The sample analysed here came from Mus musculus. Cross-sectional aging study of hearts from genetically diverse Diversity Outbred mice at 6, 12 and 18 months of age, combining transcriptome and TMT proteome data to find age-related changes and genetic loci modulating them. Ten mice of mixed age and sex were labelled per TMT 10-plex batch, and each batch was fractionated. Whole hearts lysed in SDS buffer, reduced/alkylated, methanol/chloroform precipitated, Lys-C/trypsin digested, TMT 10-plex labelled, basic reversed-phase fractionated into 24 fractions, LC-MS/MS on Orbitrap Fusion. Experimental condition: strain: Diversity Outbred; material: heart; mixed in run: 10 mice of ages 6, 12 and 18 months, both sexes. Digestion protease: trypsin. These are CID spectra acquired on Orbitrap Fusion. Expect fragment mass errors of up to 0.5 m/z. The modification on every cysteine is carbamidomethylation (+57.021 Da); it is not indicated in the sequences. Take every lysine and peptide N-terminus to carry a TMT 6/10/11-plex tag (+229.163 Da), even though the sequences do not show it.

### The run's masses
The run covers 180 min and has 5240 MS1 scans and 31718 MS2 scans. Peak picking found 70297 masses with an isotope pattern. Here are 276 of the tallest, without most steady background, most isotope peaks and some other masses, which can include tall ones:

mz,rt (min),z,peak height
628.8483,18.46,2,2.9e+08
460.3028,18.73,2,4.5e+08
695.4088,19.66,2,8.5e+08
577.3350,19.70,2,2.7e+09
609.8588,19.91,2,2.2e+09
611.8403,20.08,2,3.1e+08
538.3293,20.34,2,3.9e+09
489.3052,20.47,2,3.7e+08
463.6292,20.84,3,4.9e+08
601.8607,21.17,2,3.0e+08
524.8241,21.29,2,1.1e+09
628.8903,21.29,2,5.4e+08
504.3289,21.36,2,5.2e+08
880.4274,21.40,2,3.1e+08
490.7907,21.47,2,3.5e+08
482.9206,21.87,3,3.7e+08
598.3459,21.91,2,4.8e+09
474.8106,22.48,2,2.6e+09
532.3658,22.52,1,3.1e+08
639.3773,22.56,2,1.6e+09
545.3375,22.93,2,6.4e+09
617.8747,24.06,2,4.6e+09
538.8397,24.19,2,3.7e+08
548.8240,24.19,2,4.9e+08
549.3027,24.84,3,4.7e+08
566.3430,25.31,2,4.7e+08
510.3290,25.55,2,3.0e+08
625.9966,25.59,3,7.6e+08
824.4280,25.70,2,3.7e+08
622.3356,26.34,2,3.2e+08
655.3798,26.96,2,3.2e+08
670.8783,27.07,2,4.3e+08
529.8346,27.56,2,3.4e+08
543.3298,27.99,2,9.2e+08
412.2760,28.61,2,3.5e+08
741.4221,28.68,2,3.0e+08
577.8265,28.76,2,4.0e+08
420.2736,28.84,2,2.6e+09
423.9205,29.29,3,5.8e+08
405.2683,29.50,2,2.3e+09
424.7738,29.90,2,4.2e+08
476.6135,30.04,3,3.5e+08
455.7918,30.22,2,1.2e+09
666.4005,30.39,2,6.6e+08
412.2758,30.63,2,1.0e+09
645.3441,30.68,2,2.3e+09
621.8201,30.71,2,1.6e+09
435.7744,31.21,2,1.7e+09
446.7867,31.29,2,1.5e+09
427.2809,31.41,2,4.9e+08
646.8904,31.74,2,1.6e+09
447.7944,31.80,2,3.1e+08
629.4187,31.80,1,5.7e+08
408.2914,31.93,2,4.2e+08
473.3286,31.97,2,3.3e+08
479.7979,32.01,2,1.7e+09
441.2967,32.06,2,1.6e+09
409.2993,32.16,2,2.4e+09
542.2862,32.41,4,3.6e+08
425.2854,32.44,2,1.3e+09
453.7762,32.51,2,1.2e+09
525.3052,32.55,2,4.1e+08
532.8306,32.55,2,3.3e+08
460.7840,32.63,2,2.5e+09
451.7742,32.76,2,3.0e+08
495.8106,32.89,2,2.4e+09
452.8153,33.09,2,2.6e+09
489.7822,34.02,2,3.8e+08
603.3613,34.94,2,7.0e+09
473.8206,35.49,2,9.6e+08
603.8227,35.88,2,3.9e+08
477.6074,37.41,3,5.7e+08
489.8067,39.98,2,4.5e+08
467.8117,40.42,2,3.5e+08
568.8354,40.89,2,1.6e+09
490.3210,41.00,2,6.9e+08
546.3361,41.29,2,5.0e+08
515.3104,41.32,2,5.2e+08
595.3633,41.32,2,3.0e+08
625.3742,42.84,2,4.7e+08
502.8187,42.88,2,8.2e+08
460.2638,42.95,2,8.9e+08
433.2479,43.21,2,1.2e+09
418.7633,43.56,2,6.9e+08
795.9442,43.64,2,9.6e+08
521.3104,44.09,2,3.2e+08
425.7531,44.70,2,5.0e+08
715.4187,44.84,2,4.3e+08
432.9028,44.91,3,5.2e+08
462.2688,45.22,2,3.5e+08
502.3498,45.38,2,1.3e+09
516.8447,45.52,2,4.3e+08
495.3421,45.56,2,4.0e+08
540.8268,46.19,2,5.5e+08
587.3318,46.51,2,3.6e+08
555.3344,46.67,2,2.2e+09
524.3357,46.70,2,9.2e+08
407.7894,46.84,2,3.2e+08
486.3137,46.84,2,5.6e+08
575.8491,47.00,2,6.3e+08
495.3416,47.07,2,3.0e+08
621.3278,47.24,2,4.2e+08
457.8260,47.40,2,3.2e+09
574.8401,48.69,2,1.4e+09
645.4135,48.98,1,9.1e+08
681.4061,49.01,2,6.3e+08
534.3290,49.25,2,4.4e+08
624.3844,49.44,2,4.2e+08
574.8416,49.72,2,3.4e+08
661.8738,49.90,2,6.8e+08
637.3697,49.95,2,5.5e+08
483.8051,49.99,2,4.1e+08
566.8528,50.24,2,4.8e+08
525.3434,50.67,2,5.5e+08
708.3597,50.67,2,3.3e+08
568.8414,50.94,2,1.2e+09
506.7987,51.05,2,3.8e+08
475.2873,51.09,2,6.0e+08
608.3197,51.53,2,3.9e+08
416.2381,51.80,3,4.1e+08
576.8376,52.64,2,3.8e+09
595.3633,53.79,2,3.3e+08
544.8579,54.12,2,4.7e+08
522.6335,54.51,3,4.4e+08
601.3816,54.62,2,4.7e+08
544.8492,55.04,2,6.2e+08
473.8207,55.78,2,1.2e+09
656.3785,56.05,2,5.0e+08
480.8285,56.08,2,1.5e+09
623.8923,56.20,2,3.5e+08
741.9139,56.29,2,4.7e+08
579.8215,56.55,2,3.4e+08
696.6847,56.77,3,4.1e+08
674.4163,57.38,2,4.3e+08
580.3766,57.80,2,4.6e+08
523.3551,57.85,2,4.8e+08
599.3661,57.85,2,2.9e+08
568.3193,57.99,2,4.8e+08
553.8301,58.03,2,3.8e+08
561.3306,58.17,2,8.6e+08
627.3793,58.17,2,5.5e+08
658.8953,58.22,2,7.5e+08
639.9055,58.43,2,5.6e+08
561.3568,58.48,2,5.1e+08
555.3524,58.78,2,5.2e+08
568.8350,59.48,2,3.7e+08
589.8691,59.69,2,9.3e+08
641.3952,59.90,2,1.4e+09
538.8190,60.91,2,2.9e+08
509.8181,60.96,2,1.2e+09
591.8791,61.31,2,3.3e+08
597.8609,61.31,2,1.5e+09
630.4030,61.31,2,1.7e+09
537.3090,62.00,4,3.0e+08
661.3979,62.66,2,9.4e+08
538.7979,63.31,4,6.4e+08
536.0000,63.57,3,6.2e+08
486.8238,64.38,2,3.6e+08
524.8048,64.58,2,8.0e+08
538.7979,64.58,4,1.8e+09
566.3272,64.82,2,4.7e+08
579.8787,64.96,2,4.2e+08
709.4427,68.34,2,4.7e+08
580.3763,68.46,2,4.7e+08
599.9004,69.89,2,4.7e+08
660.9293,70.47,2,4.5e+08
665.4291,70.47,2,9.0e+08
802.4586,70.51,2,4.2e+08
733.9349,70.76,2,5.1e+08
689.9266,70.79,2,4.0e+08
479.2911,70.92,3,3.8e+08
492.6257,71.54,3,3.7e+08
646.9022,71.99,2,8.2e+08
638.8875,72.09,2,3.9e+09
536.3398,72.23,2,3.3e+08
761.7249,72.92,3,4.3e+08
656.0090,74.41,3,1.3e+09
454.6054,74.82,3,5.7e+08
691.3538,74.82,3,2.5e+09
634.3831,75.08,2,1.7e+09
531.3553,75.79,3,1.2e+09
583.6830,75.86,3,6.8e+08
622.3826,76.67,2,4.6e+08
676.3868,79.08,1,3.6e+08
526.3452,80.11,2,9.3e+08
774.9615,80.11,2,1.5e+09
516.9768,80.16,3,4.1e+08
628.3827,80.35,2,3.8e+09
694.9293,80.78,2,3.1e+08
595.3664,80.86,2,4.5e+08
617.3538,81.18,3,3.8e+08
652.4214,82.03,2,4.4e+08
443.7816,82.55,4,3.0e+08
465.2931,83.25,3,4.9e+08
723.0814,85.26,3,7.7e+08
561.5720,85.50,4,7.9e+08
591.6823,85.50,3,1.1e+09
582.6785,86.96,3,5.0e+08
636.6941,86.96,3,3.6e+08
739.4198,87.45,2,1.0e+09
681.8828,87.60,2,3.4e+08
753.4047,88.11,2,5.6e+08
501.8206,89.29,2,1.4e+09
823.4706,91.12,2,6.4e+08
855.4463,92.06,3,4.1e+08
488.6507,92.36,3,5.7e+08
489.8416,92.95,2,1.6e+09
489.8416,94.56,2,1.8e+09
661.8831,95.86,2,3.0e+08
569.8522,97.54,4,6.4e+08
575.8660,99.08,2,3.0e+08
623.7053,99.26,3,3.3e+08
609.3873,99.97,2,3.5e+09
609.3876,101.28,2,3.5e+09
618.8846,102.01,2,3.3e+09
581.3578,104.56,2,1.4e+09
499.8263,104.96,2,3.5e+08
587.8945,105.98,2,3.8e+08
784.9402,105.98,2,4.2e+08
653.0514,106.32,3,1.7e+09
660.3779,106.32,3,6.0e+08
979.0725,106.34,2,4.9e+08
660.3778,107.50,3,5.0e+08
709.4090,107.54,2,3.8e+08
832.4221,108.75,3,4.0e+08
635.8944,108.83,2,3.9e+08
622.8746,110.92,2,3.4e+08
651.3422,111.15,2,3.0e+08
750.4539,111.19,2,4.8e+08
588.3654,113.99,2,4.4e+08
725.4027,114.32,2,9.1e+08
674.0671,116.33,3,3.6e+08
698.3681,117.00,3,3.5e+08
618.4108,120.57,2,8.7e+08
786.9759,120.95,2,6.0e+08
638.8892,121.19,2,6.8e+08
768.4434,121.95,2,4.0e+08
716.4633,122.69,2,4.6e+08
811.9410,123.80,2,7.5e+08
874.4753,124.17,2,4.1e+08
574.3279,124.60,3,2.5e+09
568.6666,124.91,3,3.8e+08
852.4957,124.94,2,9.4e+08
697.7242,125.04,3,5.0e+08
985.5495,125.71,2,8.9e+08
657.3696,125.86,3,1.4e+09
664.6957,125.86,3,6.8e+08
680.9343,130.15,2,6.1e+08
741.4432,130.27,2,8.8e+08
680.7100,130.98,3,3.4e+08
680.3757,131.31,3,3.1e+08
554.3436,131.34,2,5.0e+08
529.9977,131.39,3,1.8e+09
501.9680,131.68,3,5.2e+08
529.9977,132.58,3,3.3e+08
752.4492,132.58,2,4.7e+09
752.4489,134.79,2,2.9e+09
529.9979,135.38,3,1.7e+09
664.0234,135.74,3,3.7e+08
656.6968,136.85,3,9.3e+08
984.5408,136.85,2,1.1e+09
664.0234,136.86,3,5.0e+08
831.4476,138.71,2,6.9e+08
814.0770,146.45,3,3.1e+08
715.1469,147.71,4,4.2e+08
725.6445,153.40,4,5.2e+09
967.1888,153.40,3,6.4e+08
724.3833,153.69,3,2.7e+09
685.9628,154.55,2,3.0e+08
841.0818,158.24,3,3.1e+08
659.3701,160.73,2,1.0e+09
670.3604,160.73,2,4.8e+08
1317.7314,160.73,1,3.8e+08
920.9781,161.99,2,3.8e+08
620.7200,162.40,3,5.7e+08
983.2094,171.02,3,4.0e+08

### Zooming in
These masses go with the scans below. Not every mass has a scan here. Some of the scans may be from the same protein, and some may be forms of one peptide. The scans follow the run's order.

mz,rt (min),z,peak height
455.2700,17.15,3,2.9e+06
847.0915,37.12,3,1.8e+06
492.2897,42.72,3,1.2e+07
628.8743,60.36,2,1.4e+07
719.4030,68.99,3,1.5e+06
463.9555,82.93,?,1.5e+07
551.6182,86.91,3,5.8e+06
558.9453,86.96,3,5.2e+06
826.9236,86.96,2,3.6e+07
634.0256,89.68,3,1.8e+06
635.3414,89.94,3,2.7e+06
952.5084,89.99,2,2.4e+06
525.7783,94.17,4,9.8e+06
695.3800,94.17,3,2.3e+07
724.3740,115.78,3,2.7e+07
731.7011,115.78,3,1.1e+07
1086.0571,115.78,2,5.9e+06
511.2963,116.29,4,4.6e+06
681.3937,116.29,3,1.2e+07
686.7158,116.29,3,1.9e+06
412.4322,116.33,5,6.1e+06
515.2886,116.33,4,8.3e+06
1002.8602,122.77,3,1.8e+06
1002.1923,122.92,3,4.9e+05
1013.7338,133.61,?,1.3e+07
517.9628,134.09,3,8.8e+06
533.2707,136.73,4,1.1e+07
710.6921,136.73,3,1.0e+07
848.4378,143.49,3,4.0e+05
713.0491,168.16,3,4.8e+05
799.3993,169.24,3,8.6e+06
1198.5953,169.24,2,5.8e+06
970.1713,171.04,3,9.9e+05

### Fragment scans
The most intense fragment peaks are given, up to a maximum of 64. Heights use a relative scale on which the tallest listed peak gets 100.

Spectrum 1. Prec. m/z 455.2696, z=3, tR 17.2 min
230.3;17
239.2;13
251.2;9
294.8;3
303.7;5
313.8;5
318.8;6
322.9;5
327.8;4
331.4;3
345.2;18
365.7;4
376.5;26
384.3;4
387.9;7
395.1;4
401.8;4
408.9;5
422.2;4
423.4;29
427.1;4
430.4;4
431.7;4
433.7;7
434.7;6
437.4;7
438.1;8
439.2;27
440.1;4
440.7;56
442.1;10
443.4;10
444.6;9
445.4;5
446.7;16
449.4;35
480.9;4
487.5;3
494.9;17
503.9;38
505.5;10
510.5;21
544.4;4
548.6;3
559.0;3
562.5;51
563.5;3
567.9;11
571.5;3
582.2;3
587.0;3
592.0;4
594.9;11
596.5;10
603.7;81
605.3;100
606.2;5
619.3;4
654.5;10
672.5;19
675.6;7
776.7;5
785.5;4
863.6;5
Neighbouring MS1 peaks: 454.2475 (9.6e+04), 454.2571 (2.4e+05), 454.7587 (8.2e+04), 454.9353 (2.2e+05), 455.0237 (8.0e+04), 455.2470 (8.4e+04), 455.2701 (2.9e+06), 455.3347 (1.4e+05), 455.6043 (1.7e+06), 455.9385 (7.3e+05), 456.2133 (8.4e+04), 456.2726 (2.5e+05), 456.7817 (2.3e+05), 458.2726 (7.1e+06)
Match: DRSTLGEK, almost certain, 99%
From: Cofilin-2 (Cfl2, P45591)
Peak identities: y1 +K 376.5; y2 +E 505.5; y3 +G 562.5; y4 +L 675.6; y5 +T 776.7; y6 +S 863.6; y7 2+ +R 510.5; b2 2+ +DR 251.2; b5 2+ +STL 401.8; b6 2+ +G 430.4; b7 2+ +E 494.9; y6-H2O 2+ 423.4; b1 or b4 2+ 345.2; p-H2O 3+ 449.4; y3 M+1 563.5

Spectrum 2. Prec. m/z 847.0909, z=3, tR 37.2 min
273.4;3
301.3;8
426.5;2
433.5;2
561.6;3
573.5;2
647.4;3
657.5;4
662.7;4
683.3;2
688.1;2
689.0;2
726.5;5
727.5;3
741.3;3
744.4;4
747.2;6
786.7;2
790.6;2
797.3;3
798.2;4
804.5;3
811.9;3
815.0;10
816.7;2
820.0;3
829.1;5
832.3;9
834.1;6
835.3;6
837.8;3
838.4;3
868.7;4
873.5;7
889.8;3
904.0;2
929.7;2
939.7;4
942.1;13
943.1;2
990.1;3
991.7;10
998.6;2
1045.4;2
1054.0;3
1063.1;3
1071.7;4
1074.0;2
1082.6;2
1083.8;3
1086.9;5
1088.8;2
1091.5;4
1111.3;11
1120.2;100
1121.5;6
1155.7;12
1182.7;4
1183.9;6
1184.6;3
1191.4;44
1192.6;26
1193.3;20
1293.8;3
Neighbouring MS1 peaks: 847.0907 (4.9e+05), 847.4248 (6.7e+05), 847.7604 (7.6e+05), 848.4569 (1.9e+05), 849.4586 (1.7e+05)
Match: unknown

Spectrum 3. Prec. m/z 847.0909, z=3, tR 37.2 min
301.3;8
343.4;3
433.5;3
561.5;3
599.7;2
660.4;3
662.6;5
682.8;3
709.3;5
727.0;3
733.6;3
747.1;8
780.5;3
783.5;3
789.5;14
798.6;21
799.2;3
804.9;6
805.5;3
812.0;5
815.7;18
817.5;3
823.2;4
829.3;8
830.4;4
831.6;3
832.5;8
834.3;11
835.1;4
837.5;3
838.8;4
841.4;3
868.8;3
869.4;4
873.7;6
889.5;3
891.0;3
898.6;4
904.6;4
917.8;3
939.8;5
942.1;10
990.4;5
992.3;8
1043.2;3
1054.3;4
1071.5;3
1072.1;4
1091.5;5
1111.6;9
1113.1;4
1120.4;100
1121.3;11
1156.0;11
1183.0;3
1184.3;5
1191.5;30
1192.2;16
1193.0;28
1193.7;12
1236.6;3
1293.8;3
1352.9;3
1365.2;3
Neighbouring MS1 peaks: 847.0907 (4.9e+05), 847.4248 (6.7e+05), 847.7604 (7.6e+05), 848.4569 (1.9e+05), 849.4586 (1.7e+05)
Match: not identified

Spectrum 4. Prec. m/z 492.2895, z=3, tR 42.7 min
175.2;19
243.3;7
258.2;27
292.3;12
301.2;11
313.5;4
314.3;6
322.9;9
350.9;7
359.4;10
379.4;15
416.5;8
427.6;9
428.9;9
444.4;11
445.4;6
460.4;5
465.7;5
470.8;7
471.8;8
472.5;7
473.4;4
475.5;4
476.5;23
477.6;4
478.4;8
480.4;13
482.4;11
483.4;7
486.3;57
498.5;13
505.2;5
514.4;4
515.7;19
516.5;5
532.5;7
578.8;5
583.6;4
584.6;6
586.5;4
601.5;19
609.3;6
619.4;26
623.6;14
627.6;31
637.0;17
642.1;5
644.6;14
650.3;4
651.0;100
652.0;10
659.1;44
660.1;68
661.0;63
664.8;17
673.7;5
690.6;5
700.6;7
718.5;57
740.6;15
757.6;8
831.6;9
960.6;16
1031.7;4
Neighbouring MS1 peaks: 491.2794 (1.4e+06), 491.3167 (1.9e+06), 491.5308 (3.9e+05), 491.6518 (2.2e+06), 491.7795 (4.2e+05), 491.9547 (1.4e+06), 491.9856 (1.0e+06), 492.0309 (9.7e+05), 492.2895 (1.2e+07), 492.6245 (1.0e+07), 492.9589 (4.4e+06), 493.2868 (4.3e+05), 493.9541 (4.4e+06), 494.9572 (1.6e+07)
Match: SQSSVLEAIRR, almost certain, 99%
From: Collagen alpha-3(VI) chain (Col6a3, E9PWQ3)
Peak identities: y1 +R 175.2; y3 +IR 444.4; y5 +EA 644.6; y5 2+ 322.9; y6 +L 757.6; y6 2+ 379.4; y7 2+ +V 428.9; b2 +SQ 445.4; b4 +SS 619.4; b5 +V 718.5; b6 +L 831.6; b6 2+ 416.5; b7 +E 960.6; b8 +A 1031.7; b10 2+ +IR 651.0; y4-NH3 498.5; y6-NH3 740.6; b3-H2O 514.4; b5-H2O 700.6; b5-H2O 2+ 350.9; b10-H2O 2+ 642.1; p-H2O 3+ 486.3

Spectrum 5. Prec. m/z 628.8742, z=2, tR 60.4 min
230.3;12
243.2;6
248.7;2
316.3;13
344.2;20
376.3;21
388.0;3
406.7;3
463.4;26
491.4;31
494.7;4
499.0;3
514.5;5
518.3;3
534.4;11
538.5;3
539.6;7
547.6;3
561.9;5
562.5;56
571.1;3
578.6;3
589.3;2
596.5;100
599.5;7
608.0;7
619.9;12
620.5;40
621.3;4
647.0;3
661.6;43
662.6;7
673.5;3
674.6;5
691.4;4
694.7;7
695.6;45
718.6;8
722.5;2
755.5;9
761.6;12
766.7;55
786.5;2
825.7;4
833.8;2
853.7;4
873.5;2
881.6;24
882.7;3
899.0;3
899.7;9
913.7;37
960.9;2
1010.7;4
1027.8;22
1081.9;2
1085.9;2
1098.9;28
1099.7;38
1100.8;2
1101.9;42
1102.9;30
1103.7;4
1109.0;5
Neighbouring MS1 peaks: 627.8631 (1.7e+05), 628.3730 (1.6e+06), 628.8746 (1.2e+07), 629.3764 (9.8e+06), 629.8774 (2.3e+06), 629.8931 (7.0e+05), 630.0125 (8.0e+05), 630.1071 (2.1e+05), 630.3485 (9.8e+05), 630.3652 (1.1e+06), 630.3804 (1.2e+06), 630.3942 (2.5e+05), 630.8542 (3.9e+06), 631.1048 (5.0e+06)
Match: NFAVGYK, almost certain, 99%
From: Non-selective voltage-gated ion channel VDAC1 (Vdac1, Q60932)
Peak identities: y1 +K 376.3; y2 +Y 539.6; y3 +G 596.5; y4 +V 695.6; y5 +A 766.7; y6 +F 913.7; b1 +N 344.2; b2 +F 491.4; b3 +A 562.5; b4 +V 661.6; b5 +G 718.6; b6 +Y 881.6; y3-H2O 578.6; a1 316.3; a2 463.4; a3 534.4; a6 853.7; p-H2O 2+ 619.9; b4 M+1 662.6; b6 M+1 882.7

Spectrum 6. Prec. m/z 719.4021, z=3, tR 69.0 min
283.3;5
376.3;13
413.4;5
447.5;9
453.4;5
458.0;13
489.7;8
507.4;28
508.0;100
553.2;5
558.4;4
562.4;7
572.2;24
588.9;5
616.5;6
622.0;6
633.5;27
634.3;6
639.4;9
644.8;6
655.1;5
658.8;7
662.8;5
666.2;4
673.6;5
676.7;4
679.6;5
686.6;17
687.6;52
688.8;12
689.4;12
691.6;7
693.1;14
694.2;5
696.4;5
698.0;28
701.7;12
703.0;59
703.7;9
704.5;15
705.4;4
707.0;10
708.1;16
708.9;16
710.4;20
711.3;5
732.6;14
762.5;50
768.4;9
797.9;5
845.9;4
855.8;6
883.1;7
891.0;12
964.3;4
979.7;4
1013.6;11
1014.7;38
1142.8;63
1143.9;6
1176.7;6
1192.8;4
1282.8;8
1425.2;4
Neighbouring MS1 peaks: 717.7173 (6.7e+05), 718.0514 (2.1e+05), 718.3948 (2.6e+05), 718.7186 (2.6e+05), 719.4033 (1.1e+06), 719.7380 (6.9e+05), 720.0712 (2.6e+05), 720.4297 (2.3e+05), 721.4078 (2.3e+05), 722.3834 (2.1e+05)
Match: TLSPTNAVEPGQVADAK, almost certain, 99%
From: EMILIN-2 (Emilin2, Q8K482)
Peak identities: y1 +K 376.3; y2 +A 447.5; y3 +D 562.4; y4 +A 633.5; y5 +V 732.6; y8 +PGQ 1014.7; y8 2+ 508.0; y10 2+ +VE 622.0; b7 2+ 458.0; b8 +V 1013.6; b8 2+ 507.4; b9 +E 1142.8; b9 2+ 572.2; b13 2+ 762.5; b14 2+ +A 797.9; b15 2+ +D 855.8; b16 2+ +A 891.0; y4-NH3 616.5; y4 M+1 634.3

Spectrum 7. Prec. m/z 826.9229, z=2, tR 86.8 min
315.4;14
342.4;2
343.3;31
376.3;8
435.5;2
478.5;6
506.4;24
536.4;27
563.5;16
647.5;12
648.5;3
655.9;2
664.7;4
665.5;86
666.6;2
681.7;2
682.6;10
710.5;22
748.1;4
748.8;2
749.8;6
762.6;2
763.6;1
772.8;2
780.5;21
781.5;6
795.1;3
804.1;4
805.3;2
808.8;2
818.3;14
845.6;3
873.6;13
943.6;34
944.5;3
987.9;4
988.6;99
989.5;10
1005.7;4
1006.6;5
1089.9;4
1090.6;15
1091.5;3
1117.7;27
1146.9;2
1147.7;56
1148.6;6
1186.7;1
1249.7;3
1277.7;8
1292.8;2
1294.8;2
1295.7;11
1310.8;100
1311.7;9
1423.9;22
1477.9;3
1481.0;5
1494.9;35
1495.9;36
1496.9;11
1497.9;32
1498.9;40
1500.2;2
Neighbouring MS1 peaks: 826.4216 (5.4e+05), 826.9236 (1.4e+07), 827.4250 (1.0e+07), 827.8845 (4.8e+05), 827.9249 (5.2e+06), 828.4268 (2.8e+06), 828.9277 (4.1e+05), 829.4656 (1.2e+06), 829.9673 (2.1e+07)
Match: IYGFYDECK, almost certain, 99%
From: Serine/threonine-protein phosphatase PP1-alpha catalytic subunit (Ppp1ca, P62137) (or a close relative)
Peak identities: y1 +K 376.3; y2 +C 536.4; y3 +E 665.5; y4 +D 780.5; y5 +Y 943.6; y6 +F 1090.6; y7 +G 1147.7; y8 +Y 1310.8; b1 +I 343.3; b2 +Y 506.4; b3 +G 563.5; b4 +F 710.5; b5 +Y 873.6; b6 +D 988.6; b7 +E 1117.7; b8 +C 1277.7; y3-H2O 647.5; a1 315.4; a2 478.5; a4 682.6; a5 845.6; a8 1249.7; p-H2O 2+ 818.3; y3 M+1 666.6; y4 M+1 781.5; y5 M+1 944.5; b6 M+1 989.5; y6 M+1 1091.5; y7 M+1 1148.6; y8 M+1 1311.7

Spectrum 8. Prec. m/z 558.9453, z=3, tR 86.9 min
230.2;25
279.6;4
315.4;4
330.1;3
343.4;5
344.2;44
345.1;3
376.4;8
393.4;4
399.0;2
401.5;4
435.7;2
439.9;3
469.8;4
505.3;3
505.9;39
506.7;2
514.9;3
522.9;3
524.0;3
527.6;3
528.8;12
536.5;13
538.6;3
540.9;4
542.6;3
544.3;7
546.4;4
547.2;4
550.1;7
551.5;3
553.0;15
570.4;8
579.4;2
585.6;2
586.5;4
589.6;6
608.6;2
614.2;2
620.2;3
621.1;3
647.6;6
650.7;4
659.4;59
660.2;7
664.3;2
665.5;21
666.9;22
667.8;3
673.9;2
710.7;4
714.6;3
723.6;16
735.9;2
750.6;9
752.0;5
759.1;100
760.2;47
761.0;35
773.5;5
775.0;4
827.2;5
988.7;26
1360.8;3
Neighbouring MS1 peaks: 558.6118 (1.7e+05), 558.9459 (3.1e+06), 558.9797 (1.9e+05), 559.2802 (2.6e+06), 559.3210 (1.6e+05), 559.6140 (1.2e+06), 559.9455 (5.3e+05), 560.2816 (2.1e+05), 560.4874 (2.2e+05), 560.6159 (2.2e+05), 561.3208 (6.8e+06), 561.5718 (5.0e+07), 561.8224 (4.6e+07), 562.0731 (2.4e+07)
Relative to scan 7, the neutral mass is about 21.98 Da heavier. Shared peaks include scan 7's b1, b4, y1, y2 and y3.
Match: IYGFYDECK with a sodium ion in place of a proton (+21.982 Da); the site is not settled, highly likely, 90%
From: Serine/threonine-protein phosphatase PP1-alpha catalytic subunit (Ppp1ca, P62137) (or a close relative)
Peak identities: y1 +K 376.4; y2 +C 536.5; y3 +E 665.5; y7 2+ 585.6; y8 2+ +Y 666.9; b1 +I 343.4; b4 +YGF 710.7; b6 2+ +YD(+21.98) 505.9; b7 2+ +E 570.4; a1 315.4; p-H2O 3+ 553.0

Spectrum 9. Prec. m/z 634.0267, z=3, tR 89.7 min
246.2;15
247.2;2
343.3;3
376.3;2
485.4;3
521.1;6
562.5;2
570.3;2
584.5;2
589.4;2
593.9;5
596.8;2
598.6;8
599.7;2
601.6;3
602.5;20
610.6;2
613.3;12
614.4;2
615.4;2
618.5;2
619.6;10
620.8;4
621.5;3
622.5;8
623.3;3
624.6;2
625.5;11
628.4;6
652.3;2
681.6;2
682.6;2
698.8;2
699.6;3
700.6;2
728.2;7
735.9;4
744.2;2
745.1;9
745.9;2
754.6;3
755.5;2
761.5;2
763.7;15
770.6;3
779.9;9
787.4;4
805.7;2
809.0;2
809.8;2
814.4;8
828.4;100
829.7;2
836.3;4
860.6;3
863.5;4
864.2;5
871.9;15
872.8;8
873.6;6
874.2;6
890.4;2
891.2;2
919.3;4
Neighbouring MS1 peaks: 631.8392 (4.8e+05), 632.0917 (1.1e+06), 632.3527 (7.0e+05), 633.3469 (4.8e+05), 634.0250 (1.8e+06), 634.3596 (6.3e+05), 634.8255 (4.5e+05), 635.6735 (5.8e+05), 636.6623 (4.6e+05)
Match: LAALTAGGRVEWAEAR, almost certain, 99%
From: Carnitine O-palmitoyltransferase 1, muscle isoform (Cpt1b, Q924X2)
Peak identities: y2 +AR 246.2; y6 761.5; y15 2+ 779.9; b1 +L 343.3; b3 +AA 485.4; b4 +L 598.6; b13 2+ 763.7; b14 2+ +E 828.4; b15 2+ +A 863.5; b4 M+1 599.7

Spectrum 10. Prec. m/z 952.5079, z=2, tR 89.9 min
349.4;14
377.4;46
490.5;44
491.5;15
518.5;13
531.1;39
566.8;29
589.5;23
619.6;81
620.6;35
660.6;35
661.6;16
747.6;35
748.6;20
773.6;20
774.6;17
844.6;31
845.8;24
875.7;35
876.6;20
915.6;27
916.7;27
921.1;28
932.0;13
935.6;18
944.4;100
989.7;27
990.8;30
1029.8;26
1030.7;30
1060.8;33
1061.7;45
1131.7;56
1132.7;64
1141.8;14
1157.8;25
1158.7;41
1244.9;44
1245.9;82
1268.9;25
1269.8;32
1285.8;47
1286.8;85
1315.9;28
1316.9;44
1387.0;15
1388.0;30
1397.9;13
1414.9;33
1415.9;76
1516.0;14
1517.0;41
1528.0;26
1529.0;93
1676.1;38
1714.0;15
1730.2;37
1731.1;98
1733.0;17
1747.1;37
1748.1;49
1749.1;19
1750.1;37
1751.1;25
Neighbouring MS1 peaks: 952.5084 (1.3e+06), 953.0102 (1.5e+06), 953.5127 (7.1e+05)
Match: FLEQQNAALAAEVN(+0.98)R, highly likely, 95%
From: Desmin (Des, P31001)
Peak identities: y4 518.5; y5 +A 589.5; y6 +A 660.6; y7 +L 773.6; y8 +A 844.6; y9 +A 915.6; y10 +N 1029.8; y11 +Q 1157.8; y12 +Q 1285.8; y13 +E 1414.9; y14 +L 1528.0; b1 +F 377.4; b2 +L 490.5; b3 +E 619.6; b4 +Q 747.6; b5 +Q 875.7; b6 +N 989.7; b7 +A 1060.8; b8 +A 1131.7; b9 +L 1244.9; b10 +A 1315.9; b11 +A 1387.0; b12 +E 1516.0; b14 +VN(+0.98) 1730.2; y12-NH3 1268.9; y13-NH3 1397.9; a1 349.4; b2 M+1 491.5; b3 M+1 620.6; y6 M+1 661.6; b4 M+1 748.6; b5 M+1 876.6

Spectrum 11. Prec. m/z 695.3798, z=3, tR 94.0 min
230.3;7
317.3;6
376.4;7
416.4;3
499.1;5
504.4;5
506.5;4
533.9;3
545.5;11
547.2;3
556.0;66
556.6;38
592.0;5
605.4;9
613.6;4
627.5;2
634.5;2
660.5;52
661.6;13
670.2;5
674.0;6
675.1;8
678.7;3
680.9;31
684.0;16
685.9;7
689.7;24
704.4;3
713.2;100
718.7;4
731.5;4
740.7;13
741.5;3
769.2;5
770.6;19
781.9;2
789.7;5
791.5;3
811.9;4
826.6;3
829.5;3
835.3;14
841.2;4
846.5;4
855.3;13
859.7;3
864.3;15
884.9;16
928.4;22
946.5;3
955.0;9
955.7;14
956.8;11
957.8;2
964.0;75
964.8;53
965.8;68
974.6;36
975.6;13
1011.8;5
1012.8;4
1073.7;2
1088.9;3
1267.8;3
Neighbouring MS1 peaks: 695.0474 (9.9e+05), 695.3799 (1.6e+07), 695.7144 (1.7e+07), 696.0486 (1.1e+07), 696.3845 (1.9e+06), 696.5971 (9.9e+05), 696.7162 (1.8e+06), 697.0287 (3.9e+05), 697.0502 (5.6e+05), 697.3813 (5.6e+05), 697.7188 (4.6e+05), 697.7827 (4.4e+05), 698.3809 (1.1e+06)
Match: unidentified

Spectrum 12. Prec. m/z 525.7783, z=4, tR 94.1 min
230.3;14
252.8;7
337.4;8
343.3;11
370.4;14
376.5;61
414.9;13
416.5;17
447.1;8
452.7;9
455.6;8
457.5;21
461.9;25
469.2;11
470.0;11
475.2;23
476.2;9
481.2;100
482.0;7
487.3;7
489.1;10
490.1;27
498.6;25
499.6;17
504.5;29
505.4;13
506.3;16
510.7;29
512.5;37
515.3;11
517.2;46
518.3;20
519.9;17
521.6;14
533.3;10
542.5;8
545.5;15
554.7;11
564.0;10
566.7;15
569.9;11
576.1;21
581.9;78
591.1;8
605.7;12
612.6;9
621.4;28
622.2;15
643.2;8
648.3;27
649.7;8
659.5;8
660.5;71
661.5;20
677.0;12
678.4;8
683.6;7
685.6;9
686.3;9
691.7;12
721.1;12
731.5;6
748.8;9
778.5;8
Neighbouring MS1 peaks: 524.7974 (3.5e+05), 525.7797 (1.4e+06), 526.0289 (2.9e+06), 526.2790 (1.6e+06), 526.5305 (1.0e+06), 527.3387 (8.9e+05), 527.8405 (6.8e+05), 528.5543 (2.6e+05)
Match: SVEDAQDVSLALTQK and a calcium ion in place of two protons (+37.947 Da), position not fixed by the fragments, highly likely, 90%
From: Collagen alpha-3(VI) chain (Col6a3, E9PWQ3)
Peak identities: y1 +K 376.5; y2 +Q 504.5; y2 2+ 252.8; y9 2+ 621.4; y10 2+ +Q 685.6; y11 2+ +A 721.1; y12 2+ +D 778.5; b3 +SVE 545.5; b4 +D 660.5; b5 +A 731.5; y2 M+1 505.4; b4 M+1 661.5

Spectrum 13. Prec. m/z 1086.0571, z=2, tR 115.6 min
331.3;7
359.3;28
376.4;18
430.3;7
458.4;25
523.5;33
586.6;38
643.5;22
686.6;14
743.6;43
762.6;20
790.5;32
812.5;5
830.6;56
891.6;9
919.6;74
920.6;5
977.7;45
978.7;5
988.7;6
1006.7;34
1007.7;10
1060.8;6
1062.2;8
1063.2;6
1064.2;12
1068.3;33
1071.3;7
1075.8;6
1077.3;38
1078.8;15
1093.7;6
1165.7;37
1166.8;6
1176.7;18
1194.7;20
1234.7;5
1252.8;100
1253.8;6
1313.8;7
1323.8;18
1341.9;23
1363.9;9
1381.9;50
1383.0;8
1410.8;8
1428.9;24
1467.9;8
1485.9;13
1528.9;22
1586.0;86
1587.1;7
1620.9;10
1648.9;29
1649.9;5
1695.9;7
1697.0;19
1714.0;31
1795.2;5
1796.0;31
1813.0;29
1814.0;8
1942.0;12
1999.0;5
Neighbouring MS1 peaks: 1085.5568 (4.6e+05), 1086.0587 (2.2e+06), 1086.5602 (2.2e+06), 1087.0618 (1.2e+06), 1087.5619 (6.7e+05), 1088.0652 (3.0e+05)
Match: EVQGFESSTFSGYFK, almost certain, 99%
From: Gelsolin (Gsn, P13020)
Peak identities: y1 +K 376.4; y2 +F 523.5; y3 +Y 686.6; y4 +G 743.6; y5 +S 830.6; y6 +F 977.7; y7 +T 1078.8; y8 +S 1165.7; y9 +S 1252.8; y10 +E 1381.9; y11 +F 1528.9; y12 +G 1586.0; y13 +Q 1714.0; y14 +V 1813.0; b1 +E 359.3; b2 +V 458.4; b3 +Q 586.6; b4 +G 643.5; b5 +F 790.5; b6 +E 919.6; b7 +S 1006.7; b8 +S 1093.7; b9 +T 1194.7; b10 +F 1341.9; b11 +S 1428.9; b12 +G 1485.9; b13 +Y 1648.9; b14 +F 1796.0; y5-H2O 812.5; y7-H2O 1060.8; y9-H2O 1234.7; y10-H2O 1363.9; y13-H2O 1695.9; y13-NH3 1697.0; y14-H2O 1795.2; b7-H2O 988.7; b8-H2O 1075.8; b9-H2O 1176.7; b10-H2O 1323.8; b11-H2O 1410.8; b12-H2O 1467.9; a1 331.3; a2 430.3; a5 762.6; a6 891.6; a10 1313.8; a13 1620.9; p-H2O 2+ 1077.3; b6 M+1 920.6; b7 M+1 1007.7; y9 M+1 1253.8; y10 M+1 1383.0; y12 M+1 1587.1; b13 M+1 1649.9; y14 M+1 1814.0

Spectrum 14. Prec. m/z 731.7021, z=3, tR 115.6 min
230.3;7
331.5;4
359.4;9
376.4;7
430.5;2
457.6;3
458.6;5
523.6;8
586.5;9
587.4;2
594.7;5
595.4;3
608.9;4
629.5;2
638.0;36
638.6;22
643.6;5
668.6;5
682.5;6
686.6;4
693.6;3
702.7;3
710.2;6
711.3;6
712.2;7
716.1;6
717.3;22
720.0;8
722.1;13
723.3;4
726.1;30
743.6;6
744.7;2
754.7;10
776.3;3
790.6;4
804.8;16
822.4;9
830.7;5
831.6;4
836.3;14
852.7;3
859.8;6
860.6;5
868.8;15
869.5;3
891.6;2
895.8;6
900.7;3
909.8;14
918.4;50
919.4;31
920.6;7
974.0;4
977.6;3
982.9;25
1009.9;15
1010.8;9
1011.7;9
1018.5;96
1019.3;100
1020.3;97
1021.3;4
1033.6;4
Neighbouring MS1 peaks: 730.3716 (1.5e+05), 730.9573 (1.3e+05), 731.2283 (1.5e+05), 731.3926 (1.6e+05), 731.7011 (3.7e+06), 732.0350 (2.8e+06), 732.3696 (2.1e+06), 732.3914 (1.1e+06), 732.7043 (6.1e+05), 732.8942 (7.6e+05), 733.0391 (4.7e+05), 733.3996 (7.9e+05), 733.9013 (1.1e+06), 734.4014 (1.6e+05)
Match: none found

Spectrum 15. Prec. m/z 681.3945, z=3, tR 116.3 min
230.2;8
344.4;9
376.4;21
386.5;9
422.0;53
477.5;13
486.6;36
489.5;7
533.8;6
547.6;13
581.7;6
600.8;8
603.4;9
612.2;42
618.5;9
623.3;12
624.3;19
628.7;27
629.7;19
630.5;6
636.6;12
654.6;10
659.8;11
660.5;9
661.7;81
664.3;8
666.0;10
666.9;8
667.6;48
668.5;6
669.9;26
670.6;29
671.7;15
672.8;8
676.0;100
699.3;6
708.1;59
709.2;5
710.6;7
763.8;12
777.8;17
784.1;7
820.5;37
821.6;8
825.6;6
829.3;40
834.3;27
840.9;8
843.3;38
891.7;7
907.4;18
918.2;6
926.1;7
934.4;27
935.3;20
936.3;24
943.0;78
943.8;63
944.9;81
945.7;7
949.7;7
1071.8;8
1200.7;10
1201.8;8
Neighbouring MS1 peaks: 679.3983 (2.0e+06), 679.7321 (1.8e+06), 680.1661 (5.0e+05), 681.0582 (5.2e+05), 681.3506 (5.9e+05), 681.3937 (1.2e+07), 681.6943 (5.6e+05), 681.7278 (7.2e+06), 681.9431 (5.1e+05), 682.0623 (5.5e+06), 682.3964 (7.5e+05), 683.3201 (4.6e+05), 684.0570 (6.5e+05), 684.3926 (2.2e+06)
Match: RIESLNEEIAFLK, carrying a sodium ion in place of a proton (+21.982 Da) at an undetermined site, highly likely, 90%
From: Desmin (Des, P31001)
Peak identities: y1 +K 376.4; y2 +L 489.5; y3 +F 636.6; y5 +IA 820.5; y6 +E 949.7; y9 2+ +LNE(+21.98) 664.3; y10 2+ +S 708.1; y12 2+ +IE 829.3; b1 +R 386.5; b3 +IE 628.7; b7 2+ 547.6; b8 2+ +E 612.2; b11 2+ +IAF 777.8; b12 2+ +L 834.3; y3-H2O 618.5; y10-H2O 2+ 699.3; y5 M+1 821.6

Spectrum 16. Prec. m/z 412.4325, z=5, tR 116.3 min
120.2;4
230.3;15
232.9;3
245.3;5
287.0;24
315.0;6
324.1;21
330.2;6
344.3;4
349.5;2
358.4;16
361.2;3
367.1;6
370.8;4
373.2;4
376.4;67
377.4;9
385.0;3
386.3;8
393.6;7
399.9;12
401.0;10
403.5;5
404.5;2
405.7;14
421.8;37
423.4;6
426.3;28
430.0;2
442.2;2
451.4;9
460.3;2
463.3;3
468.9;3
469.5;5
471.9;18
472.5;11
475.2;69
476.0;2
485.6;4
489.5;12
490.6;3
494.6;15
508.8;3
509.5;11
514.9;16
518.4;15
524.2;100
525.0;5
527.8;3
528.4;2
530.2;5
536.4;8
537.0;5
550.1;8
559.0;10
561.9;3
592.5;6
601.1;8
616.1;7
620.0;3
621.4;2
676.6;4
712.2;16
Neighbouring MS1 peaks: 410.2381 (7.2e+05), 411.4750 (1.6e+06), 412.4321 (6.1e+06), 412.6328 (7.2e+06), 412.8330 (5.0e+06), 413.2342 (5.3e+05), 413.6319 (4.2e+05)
Against scan 15, this peptide measures about 15.96 Da heavier. Shared peaks include scan 15's b1, y1 and y2.
Match: RIESLNEEIAFLK and a calcium ion in place of two protons (+37.947 Da), position not fixed by the fragments, highly likely, 90%
From: Desmin (Des, P31001)
Peak identities: y1 +K 376.4; y2 +L 489.5; y6 2+ 494.6; y7 2+ +E 559.0; b1 +R 386.3; b6 2+ 471.9; b10 2+ 712.2; b4 2+ or a1 358.4; F immonium 120.2; y1 M+1 377.4; y2 M+1 490.6

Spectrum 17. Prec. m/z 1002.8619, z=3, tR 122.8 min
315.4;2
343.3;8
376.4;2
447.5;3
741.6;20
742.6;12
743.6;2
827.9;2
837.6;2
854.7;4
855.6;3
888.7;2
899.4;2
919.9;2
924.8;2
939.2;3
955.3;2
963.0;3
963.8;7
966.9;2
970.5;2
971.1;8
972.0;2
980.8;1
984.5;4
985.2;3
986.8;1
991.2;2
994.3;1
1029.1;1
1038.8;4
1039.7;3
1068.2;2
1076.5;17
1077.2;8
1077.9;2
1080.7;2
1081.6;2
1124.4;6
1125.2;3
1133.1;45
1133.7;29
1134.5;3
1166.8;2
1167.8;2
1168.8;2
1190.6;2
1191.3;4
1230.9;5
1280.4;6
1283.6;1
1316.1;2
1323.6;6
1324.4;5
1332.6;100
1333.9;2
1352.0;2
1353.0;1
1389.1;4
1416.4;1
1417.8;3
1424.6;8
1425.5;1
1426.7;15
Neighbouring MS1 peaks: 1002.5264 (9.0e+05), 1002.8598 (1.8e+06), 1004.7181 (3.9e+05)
Match: LPWDIPEQ(+0.98)CREAIENSYQVAK via the M+1 peak, more likely than not, 80% / LPWDIPEQCREAIEN(+0.98)SYQVAK via the M+1 peak, less likely, 10%
From: Carnitine O-palmitoyltransferase 1, muscle isoform (Cpt1b, Q924X2)
Peak identities, taking the likeliest candidate: y1 +K 376.4; y2 +A 447.5; y7 1038.8; y8 +E 1167.8; y14 2+ 963.8; y17 2+ +IPE 1133.1; y18 2+ +D 1190.6; y20 2+ +PW 1332.6; b1 +L 343.3; b4 +PWD 741.6; b5 +I 854.7; b7 +PE 1080.7; b18 2+ 1230.9; b19 2+ +V 1280.4; b20 2+ +A 1316.1; a1 315.4; b4 M+1 742.6; y7 M+1 1039.7; b7 M+1 1081.6; y8 M+1 1168.8

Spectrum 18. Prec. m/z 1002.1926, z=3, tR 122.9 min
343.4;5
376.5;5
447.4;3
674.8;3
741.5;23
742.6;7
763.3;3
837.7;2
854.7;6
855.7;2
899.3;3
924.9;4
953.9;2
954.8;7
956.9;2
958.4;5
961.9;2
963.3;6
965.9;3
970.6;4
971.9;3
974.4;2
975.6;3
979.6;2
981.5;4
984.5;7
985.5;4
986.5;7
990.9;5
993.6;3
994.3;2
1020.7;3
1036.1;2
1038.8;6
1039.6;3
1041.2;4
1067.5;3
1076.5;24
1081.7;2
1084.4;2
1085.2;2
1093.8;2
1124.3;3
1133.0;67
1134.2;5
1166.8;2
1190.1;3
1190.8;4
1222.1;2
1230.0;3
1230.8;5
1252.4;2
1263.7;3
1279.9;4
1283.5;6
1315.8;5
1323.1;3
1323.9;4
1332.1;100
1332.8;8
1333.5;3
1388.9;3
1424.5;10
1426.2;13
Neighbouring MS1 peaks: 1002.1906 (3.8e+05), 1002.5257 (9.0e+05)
Match: LPWDIPEQCREAIENSYQVAK, almost certain, 99%
From: Carnitine O-palmitoyltransferase 1, muscle isoform (Cpt1b, Q924X2)
Peak identities: y1 +K 376.5; y2 +A 447.4; y5 +YQV 837.7; y7 +NS 1038.8; y13 2+ 899.3; y14 2+ +Q 963.3; y16 2+ +PE 1076.5; y17 2+ +I 1133.0; y19 2+ +WD 1283.5; y20 2+ +P 1332.1; b1 +L 343.4; b4 +PWD 741.5; b5 +I 854.7; b15 2+ 1041.2; b19 2+ 1279.9; y7-H2O 1020.7; b4 M+1 742.6; b5 M+1 855.7; y7 M+1 1039.6

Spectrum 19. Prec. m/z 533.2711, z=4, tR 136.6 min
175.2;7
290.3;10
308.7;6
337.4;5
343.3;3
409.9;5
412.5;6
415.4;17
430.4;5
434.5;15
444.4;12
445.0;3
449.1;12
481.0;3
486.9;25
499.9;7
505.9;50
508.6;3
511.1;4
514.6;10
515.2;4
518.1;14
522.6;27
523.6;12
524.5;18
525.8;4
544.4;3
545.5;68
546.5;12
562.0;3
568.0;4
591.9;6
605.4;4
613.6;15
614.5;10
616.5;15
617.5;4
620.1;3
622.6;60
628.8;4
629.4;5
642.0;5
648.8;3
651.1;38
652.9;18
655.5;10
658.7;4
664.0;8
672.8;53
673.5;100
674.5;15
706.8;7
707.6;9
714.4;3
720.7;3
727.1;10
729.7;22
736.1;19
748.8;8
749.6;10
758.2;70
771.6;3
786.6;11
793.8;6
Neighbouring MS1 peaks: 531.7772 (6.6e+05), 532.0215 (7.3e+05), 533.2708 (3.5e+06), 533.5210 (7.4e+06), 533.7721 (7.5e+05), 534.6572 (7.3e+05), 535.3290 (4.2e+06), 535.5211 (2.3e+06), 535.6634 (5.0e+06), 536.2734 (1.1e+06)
Match: LSDAGITPLFLTSQEDR with a calcium ion in place of two protons (+37.947 Da); the site is not settled, highly likely, 90%
From: Collagen alpha-3(VI) chain (Col6a3, E9PWQ3)
Peak identities: y1 +R 175.2; y2 +D 290.3; y10 2+ 622.6; y11 2+ +T 672.8; y12 2+ +I 729.7; y13 2+ +G 758.2; b1 +L 343.3; b2 +S 430.4; b3 +D 545.5; b4 +A 616.5; b5 +G 673.5; b6 +I 786.6; b5-H2O 655.5; b3 M+1 546.5; b4 M+1 617.5; b5 M+1 674.5

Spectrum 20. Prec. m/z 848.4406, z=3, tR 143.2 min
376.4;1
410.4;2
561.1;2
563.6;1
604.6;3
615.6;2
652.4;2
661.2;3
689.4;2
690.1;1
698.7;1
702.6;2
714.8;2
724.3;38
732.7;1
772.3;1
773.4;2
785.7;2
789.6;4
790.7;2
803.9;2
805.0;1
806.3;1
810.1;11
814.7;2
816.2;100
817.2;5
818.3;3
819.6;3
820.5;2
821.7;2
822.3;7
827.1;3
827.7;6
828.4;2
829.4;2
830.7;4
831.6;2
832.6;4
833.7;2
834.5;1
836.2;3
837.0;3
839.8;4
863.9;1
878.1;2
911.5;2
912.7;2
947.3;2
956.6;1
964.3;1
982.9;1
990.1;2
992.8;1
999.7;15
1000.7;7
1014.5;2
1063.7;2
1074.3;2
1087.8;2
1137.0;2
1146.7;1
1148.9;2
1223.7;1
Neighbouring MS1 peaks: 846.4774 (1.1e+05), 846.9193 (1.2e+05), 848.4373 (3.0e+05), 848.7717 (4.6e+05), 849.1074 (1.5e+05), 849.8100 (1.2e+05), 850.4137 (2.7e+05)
Match: RTFGGAPGFSLGS(+79.97)PLSSPVFPR, almost certain, 98%
From: Desmin (Des, P31001)
Peak identities: y6 702.6; y7 +S 789.6; y9 +PL 999.7; b6 819.6; b10 2+ 604.6; b11 2+ +L 661.2; b14 2+ +GS(+79.97)P 821.7; b13-H3PO4 2+ 724.3; b16-H2O 2+ 912.7; p-H3PO4 3+ 816.2; y7 M+1 790.7; b6 M+1 820.5; y9 M+1 1000.7

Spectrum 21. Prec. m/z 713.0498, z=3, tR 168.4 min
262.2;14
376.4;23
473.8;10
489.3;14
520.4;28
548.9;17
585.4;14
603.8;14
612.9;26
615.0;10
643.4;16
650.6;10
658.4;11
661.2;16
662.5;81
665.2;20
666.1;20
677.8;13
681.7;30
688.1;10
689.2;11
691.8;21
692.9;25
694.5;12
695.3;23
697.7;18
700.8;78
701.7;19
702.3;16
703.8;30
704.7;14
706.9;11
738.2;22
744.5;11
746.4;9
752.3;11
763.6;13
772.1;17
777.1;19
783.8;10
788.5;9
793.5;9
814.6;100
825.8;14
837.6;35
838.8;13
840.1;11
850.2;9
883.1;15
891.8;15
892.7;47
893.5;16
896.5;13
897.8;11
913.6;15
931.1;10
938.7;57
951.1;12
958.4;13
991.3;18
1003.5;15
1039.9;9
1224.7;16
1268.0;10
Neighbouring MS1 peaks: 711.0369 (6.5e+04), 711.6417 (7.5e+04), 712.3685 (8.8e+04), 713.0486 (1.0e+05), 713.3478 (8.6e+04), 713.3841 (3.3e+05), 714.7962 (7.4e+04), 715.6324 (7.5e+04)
Match: FLCLEFGQVNDPLISR, almost certain, 99%
From: 2-methoxy-6-polyprenyl-1,4-benzoquinol methylase, mitochondrial (Coq5, Q9CXI0)
Peak identities: y2 +SR 262.2; y5 +PLI 585.4; y6 +D 700.8; y7 +N 814.6; y8 +V 913.6; y12 2+ 688.1; y13 2+ +L 744.5; b3 +FLC 650.6; b4 +L 763.6; b5 +E 892.7; b8 +FGQ 1224.7; b8 2+ 612.9; b9 2+ +V 662.5; b11 2+ +ND 777.1; b12 2+ +P 825.8; b14 2+ +LI 938.7; y6 M+1 701.7; b5 M+1 893.5

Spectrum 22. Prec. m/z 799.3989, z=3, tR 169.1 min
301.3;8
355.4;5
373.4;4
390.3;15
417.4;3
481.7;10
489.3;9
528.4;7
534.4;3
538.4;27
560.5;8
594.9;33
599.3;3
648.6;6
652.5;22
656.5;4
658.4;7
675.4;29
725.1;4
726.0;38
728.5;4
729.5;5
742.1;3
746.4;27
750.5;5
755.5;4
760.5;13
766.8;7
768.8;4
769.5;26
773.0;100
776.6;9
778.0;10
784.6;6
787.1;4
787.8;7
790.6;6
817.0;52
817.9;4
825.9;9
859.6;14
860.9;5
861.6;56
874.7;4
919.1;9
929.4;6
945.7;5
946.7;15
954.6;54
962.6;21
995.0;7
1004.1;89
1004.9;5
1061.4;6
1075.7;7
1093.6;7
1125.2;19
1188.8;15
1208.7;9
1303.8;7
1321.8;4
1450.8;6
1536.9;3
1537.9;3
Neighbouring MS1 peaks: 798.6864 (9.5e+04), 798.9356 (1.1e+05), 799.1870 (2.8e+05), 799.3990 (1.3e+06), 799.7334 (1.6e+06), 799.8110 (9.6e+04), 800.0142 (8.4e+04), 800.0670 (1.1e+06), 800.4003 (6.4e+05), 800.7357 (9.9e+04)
Match: APSYGAGELLDFSLADAVNQE, almost certain, 99%
From: Desmin (Des, P31001)
Peak identities: y3 +NQE 390.3; y4 +V 489.3; y5 +A 560.5; y6 +D 675.4; y7 +A 746.4; y8 +L 859.6; y9 +S 946.7; y10 +F 1093.6; y11 +D 1208.7; y12 +L 1321.8; b1 +A 301.3; b4 +PSY 648.6; b6 +GA 776.6; b8 +GE 962.6; b9 +L 1075.7; b10 +L 1188.8; b10 2+ 594.9; b11 +D 1303.8; b11 2+ 652.5; b12 +F 1450.8; b12 2+ 726.0; b13 +S 1537.9; b13 2+ 769.5; b14 2+ +L 825.9; b15 2+ +A 861.6; b16 2+ +D 919.1; b17 2+ +A 954.6; b18 2+ +V 1004.1; b19 2+ +N 1061.4; b20 2+ +Q 1125.2; y3-NH3 373.4; y6-NH3 658.4; y7-H2O 728.5; y7-NH3 729.5; b13-H2O 2+ 760.5; b14-H2O 2+ 817.0; b9 2+ or y10-H2O 2+ 538.4

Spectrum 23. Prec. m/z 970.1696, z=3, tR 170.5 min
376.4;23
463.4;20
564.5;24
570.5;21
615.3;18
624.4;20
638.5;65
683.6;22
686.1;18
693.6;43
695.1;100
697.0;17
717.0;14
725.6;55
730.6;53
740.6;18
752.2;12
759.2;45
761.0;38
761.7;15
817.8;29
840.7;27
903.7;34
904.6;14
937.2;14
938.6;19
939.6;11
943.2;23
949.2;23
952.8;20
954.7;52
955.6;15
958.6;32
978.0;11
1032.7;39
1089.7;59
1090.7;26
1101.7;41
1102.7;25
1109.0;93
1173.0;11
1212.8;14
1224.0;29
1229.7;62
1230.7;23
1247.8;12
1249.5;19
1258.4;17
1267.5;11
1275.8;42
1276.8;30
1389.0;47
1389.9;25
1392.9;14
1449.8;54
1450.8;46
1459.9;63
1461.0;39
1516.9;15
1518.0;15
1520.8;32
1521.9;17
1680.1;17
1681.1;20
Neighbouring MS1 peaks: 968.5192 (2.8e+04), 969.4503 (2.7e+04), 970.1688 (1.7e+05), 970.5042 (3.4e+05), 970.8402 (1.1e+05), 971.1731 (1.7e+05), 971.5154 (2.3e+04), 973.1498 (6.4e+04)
Match: GALVLGYEGWLAGYQM(+15.99)NFETSK, almost certain, 99%
From: Non-selective voltage-gated ion channel VDAC1 (Vdac1, Q60932)
Peak identities: y1 +K 376.4; y2 +S 463.4; y3 +T 564.5; y4 +E 693.6; y6 +NF 954.7; y7 +M(+15.99) 1101.7; y8 +Q 1229.7; y9 +Y 1392.9; y9 2+ 697.0; y10 +G 1449.8; y10 2+ 725.6; y11 +A 1520.8; y11 2+ 761.0; y12 2+ +L 817.8; b4 570.5; b5 +L 683.6; b6 +G 740.6; b7 +Y 903.7; b8 +E 1032.7; b9 +G 1089.7; b10 +W 1275.8; b11 +L 1389.0; b11 2+ 695.1; b12 +A 1459.9; b12 2+ 730.6; b13 +G 1516.9; b13 2+ 759.2; b14 +Y 1680.1; b16 2+ +QM(+15.99) 978.0; b18 2+ +NF 1109.0; b20 2+ +ET 1224.0; y8-NH3 1212.8; y11-H2O 2+ 752.2; b11-H2O 2+ 686.1; b21-H2O 2+ 1258.4; a10 1247.8; y5 or b14 2+ 840.7; b21 2+ or y20-H2O 2+ 1267.5; y6 M+1 955.6; b9 M+1 1090.7; y7 M+1 1102.7; y8 M+1 1230.7; b10 M+1 1276.8; b11 M+1 1389.9; y10 M+1 1450.8; b12 M+1 1461.0; b13 M+1 1518.0; y11 M+1 1521.9; b14 M+1 1681.1

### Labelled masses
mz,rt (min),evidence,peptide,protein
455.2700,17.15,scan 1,DRSTLGEK,Cfl2
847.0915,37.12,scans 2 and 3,unknown,-
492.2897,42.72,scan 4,SQSSVLEAIRR,Col6a3
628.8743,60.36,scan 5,NFAVGYK,Vdac1
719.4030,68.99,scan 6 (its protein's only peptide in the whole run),TLSPTNAVEPGQVADAK,Emilin2 (rests on one peptide)
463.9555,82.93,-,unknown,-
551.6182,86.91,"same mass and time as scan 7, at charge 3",IYGFYDECK,Ppp1ca (or a close relative)
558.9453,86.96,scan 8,IYGFYDECK with a sodium ion in place of a proton (+21.982 Da) (unlocalised),Ppp1ca (or a close relative)
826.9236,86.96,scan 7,IYGFYDECK,Ppp1ca (or a close relative)
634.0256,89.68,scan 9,LAALTAGGRVEWAEAR,Cpt1b
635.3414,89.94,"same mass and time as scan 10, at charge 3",FLEQQNAALAAEVN(+0.98)R,Des
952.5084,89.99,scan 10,FLEQQNAALAAEVN(+0.98)R,Des
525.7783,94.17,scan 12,"SVEDAQDVSLALTQK plus a calcium ion in place of two protons (+37.947 Da), site not determined",Col6a3
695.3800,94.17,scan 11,unknown,-
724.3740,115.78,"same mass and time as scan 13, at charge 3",EVQGFESSTFSGYFK,Gsn
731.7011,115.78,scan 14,unknown,-
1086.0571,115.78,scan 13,EVQGFESSTFSGYFK,Gsn
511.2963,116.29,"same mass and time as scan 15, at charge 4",RIESLNEEIAFLK with a sodium ion in place of a proton (+21.982 Da); the site is not settled,Des
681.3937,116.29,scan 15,"RIESLNEEIAFLK and a sodium ion in place of a proton (+21.982 Da), position not fixed by the fragments",Des
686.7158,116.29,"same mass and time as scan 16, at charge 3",RIESLNEEIAFLK + a calcium ion in place of two protons (+37.947 Da) (site open),Des
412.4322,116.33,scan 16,"RIESLNEEIAFLK plus a calcium ion in place of two protons (+37.947 Da), site not determined",Des
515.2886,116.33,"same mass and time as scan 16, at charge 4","RIESLNEEIAFLK, carrying a calcium ion in place of two protons (+37.947 Da) at an undetermined site",Des
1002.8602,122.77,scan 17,LPWDIPEQ(+0.98)CREAIENSYQVAK via the M+1 peak (uncertain),Cpt1b
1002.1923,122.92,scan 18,LPWDIPEQCREAIENSYQVAK,Cpt1b
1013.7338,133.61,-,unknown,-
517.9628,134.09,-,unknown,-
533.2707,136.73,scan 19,"LSDAGITPLFLTSQEDR, carrying a calcium ion in place of two protons (+37.947 Da) at an undetermined site",Col6a3
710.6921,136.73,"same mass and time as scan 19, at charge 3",LSDAGITPLFLTSQEDR with a calcium ion in place of two protons (+37.947 Da); the site is not settled,Col6a3
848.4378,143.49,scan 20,RTFGGAPGFSLGS(+79.97)PLSSPVFPR,Des
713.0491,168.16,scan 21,FLCLEFGQVNDPLISR,Coq5
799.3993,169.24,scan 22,APSYGAGELLDFSLADAVNQE,Des
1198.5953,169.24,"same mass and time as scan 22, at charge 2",APSYGAGELLDFSLADAVNQE,Des
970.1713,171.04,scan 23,GALVLGYEGWLAGYQM(+15.99)NFETSK,Vdac1

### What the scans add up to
- Scans 4, 12 and 19: 3 peptides of Collagen alpha-3(VI) chain (Col6a3, E9PWQ3). These scans cover residues 1492-1502, 1752-1766 and 2530-2546 of its 3284 residues.
- Scans 5 and 23: 2 peptides of Non-selective voltage-gated ion channel VDAC1 (Vdac1, Q60932). These scans cover residues 153-174 and 181-187 of its 296 residues.
- Scans 9, 17 and 18: 2 peptides of Carnitine O-palmitoyltransferase 1, muscle isoform (Cpt1b, Q924X2). These scans cover residues 381-396 and 518-538 of its 772 residues.
- Scans 10, 15, 16, 20 and 22: 4 peptides of Desmin (Des, P31001). These scans cover residues 16-37, 79-99, 127-141 and 227-239 of its 469 residues.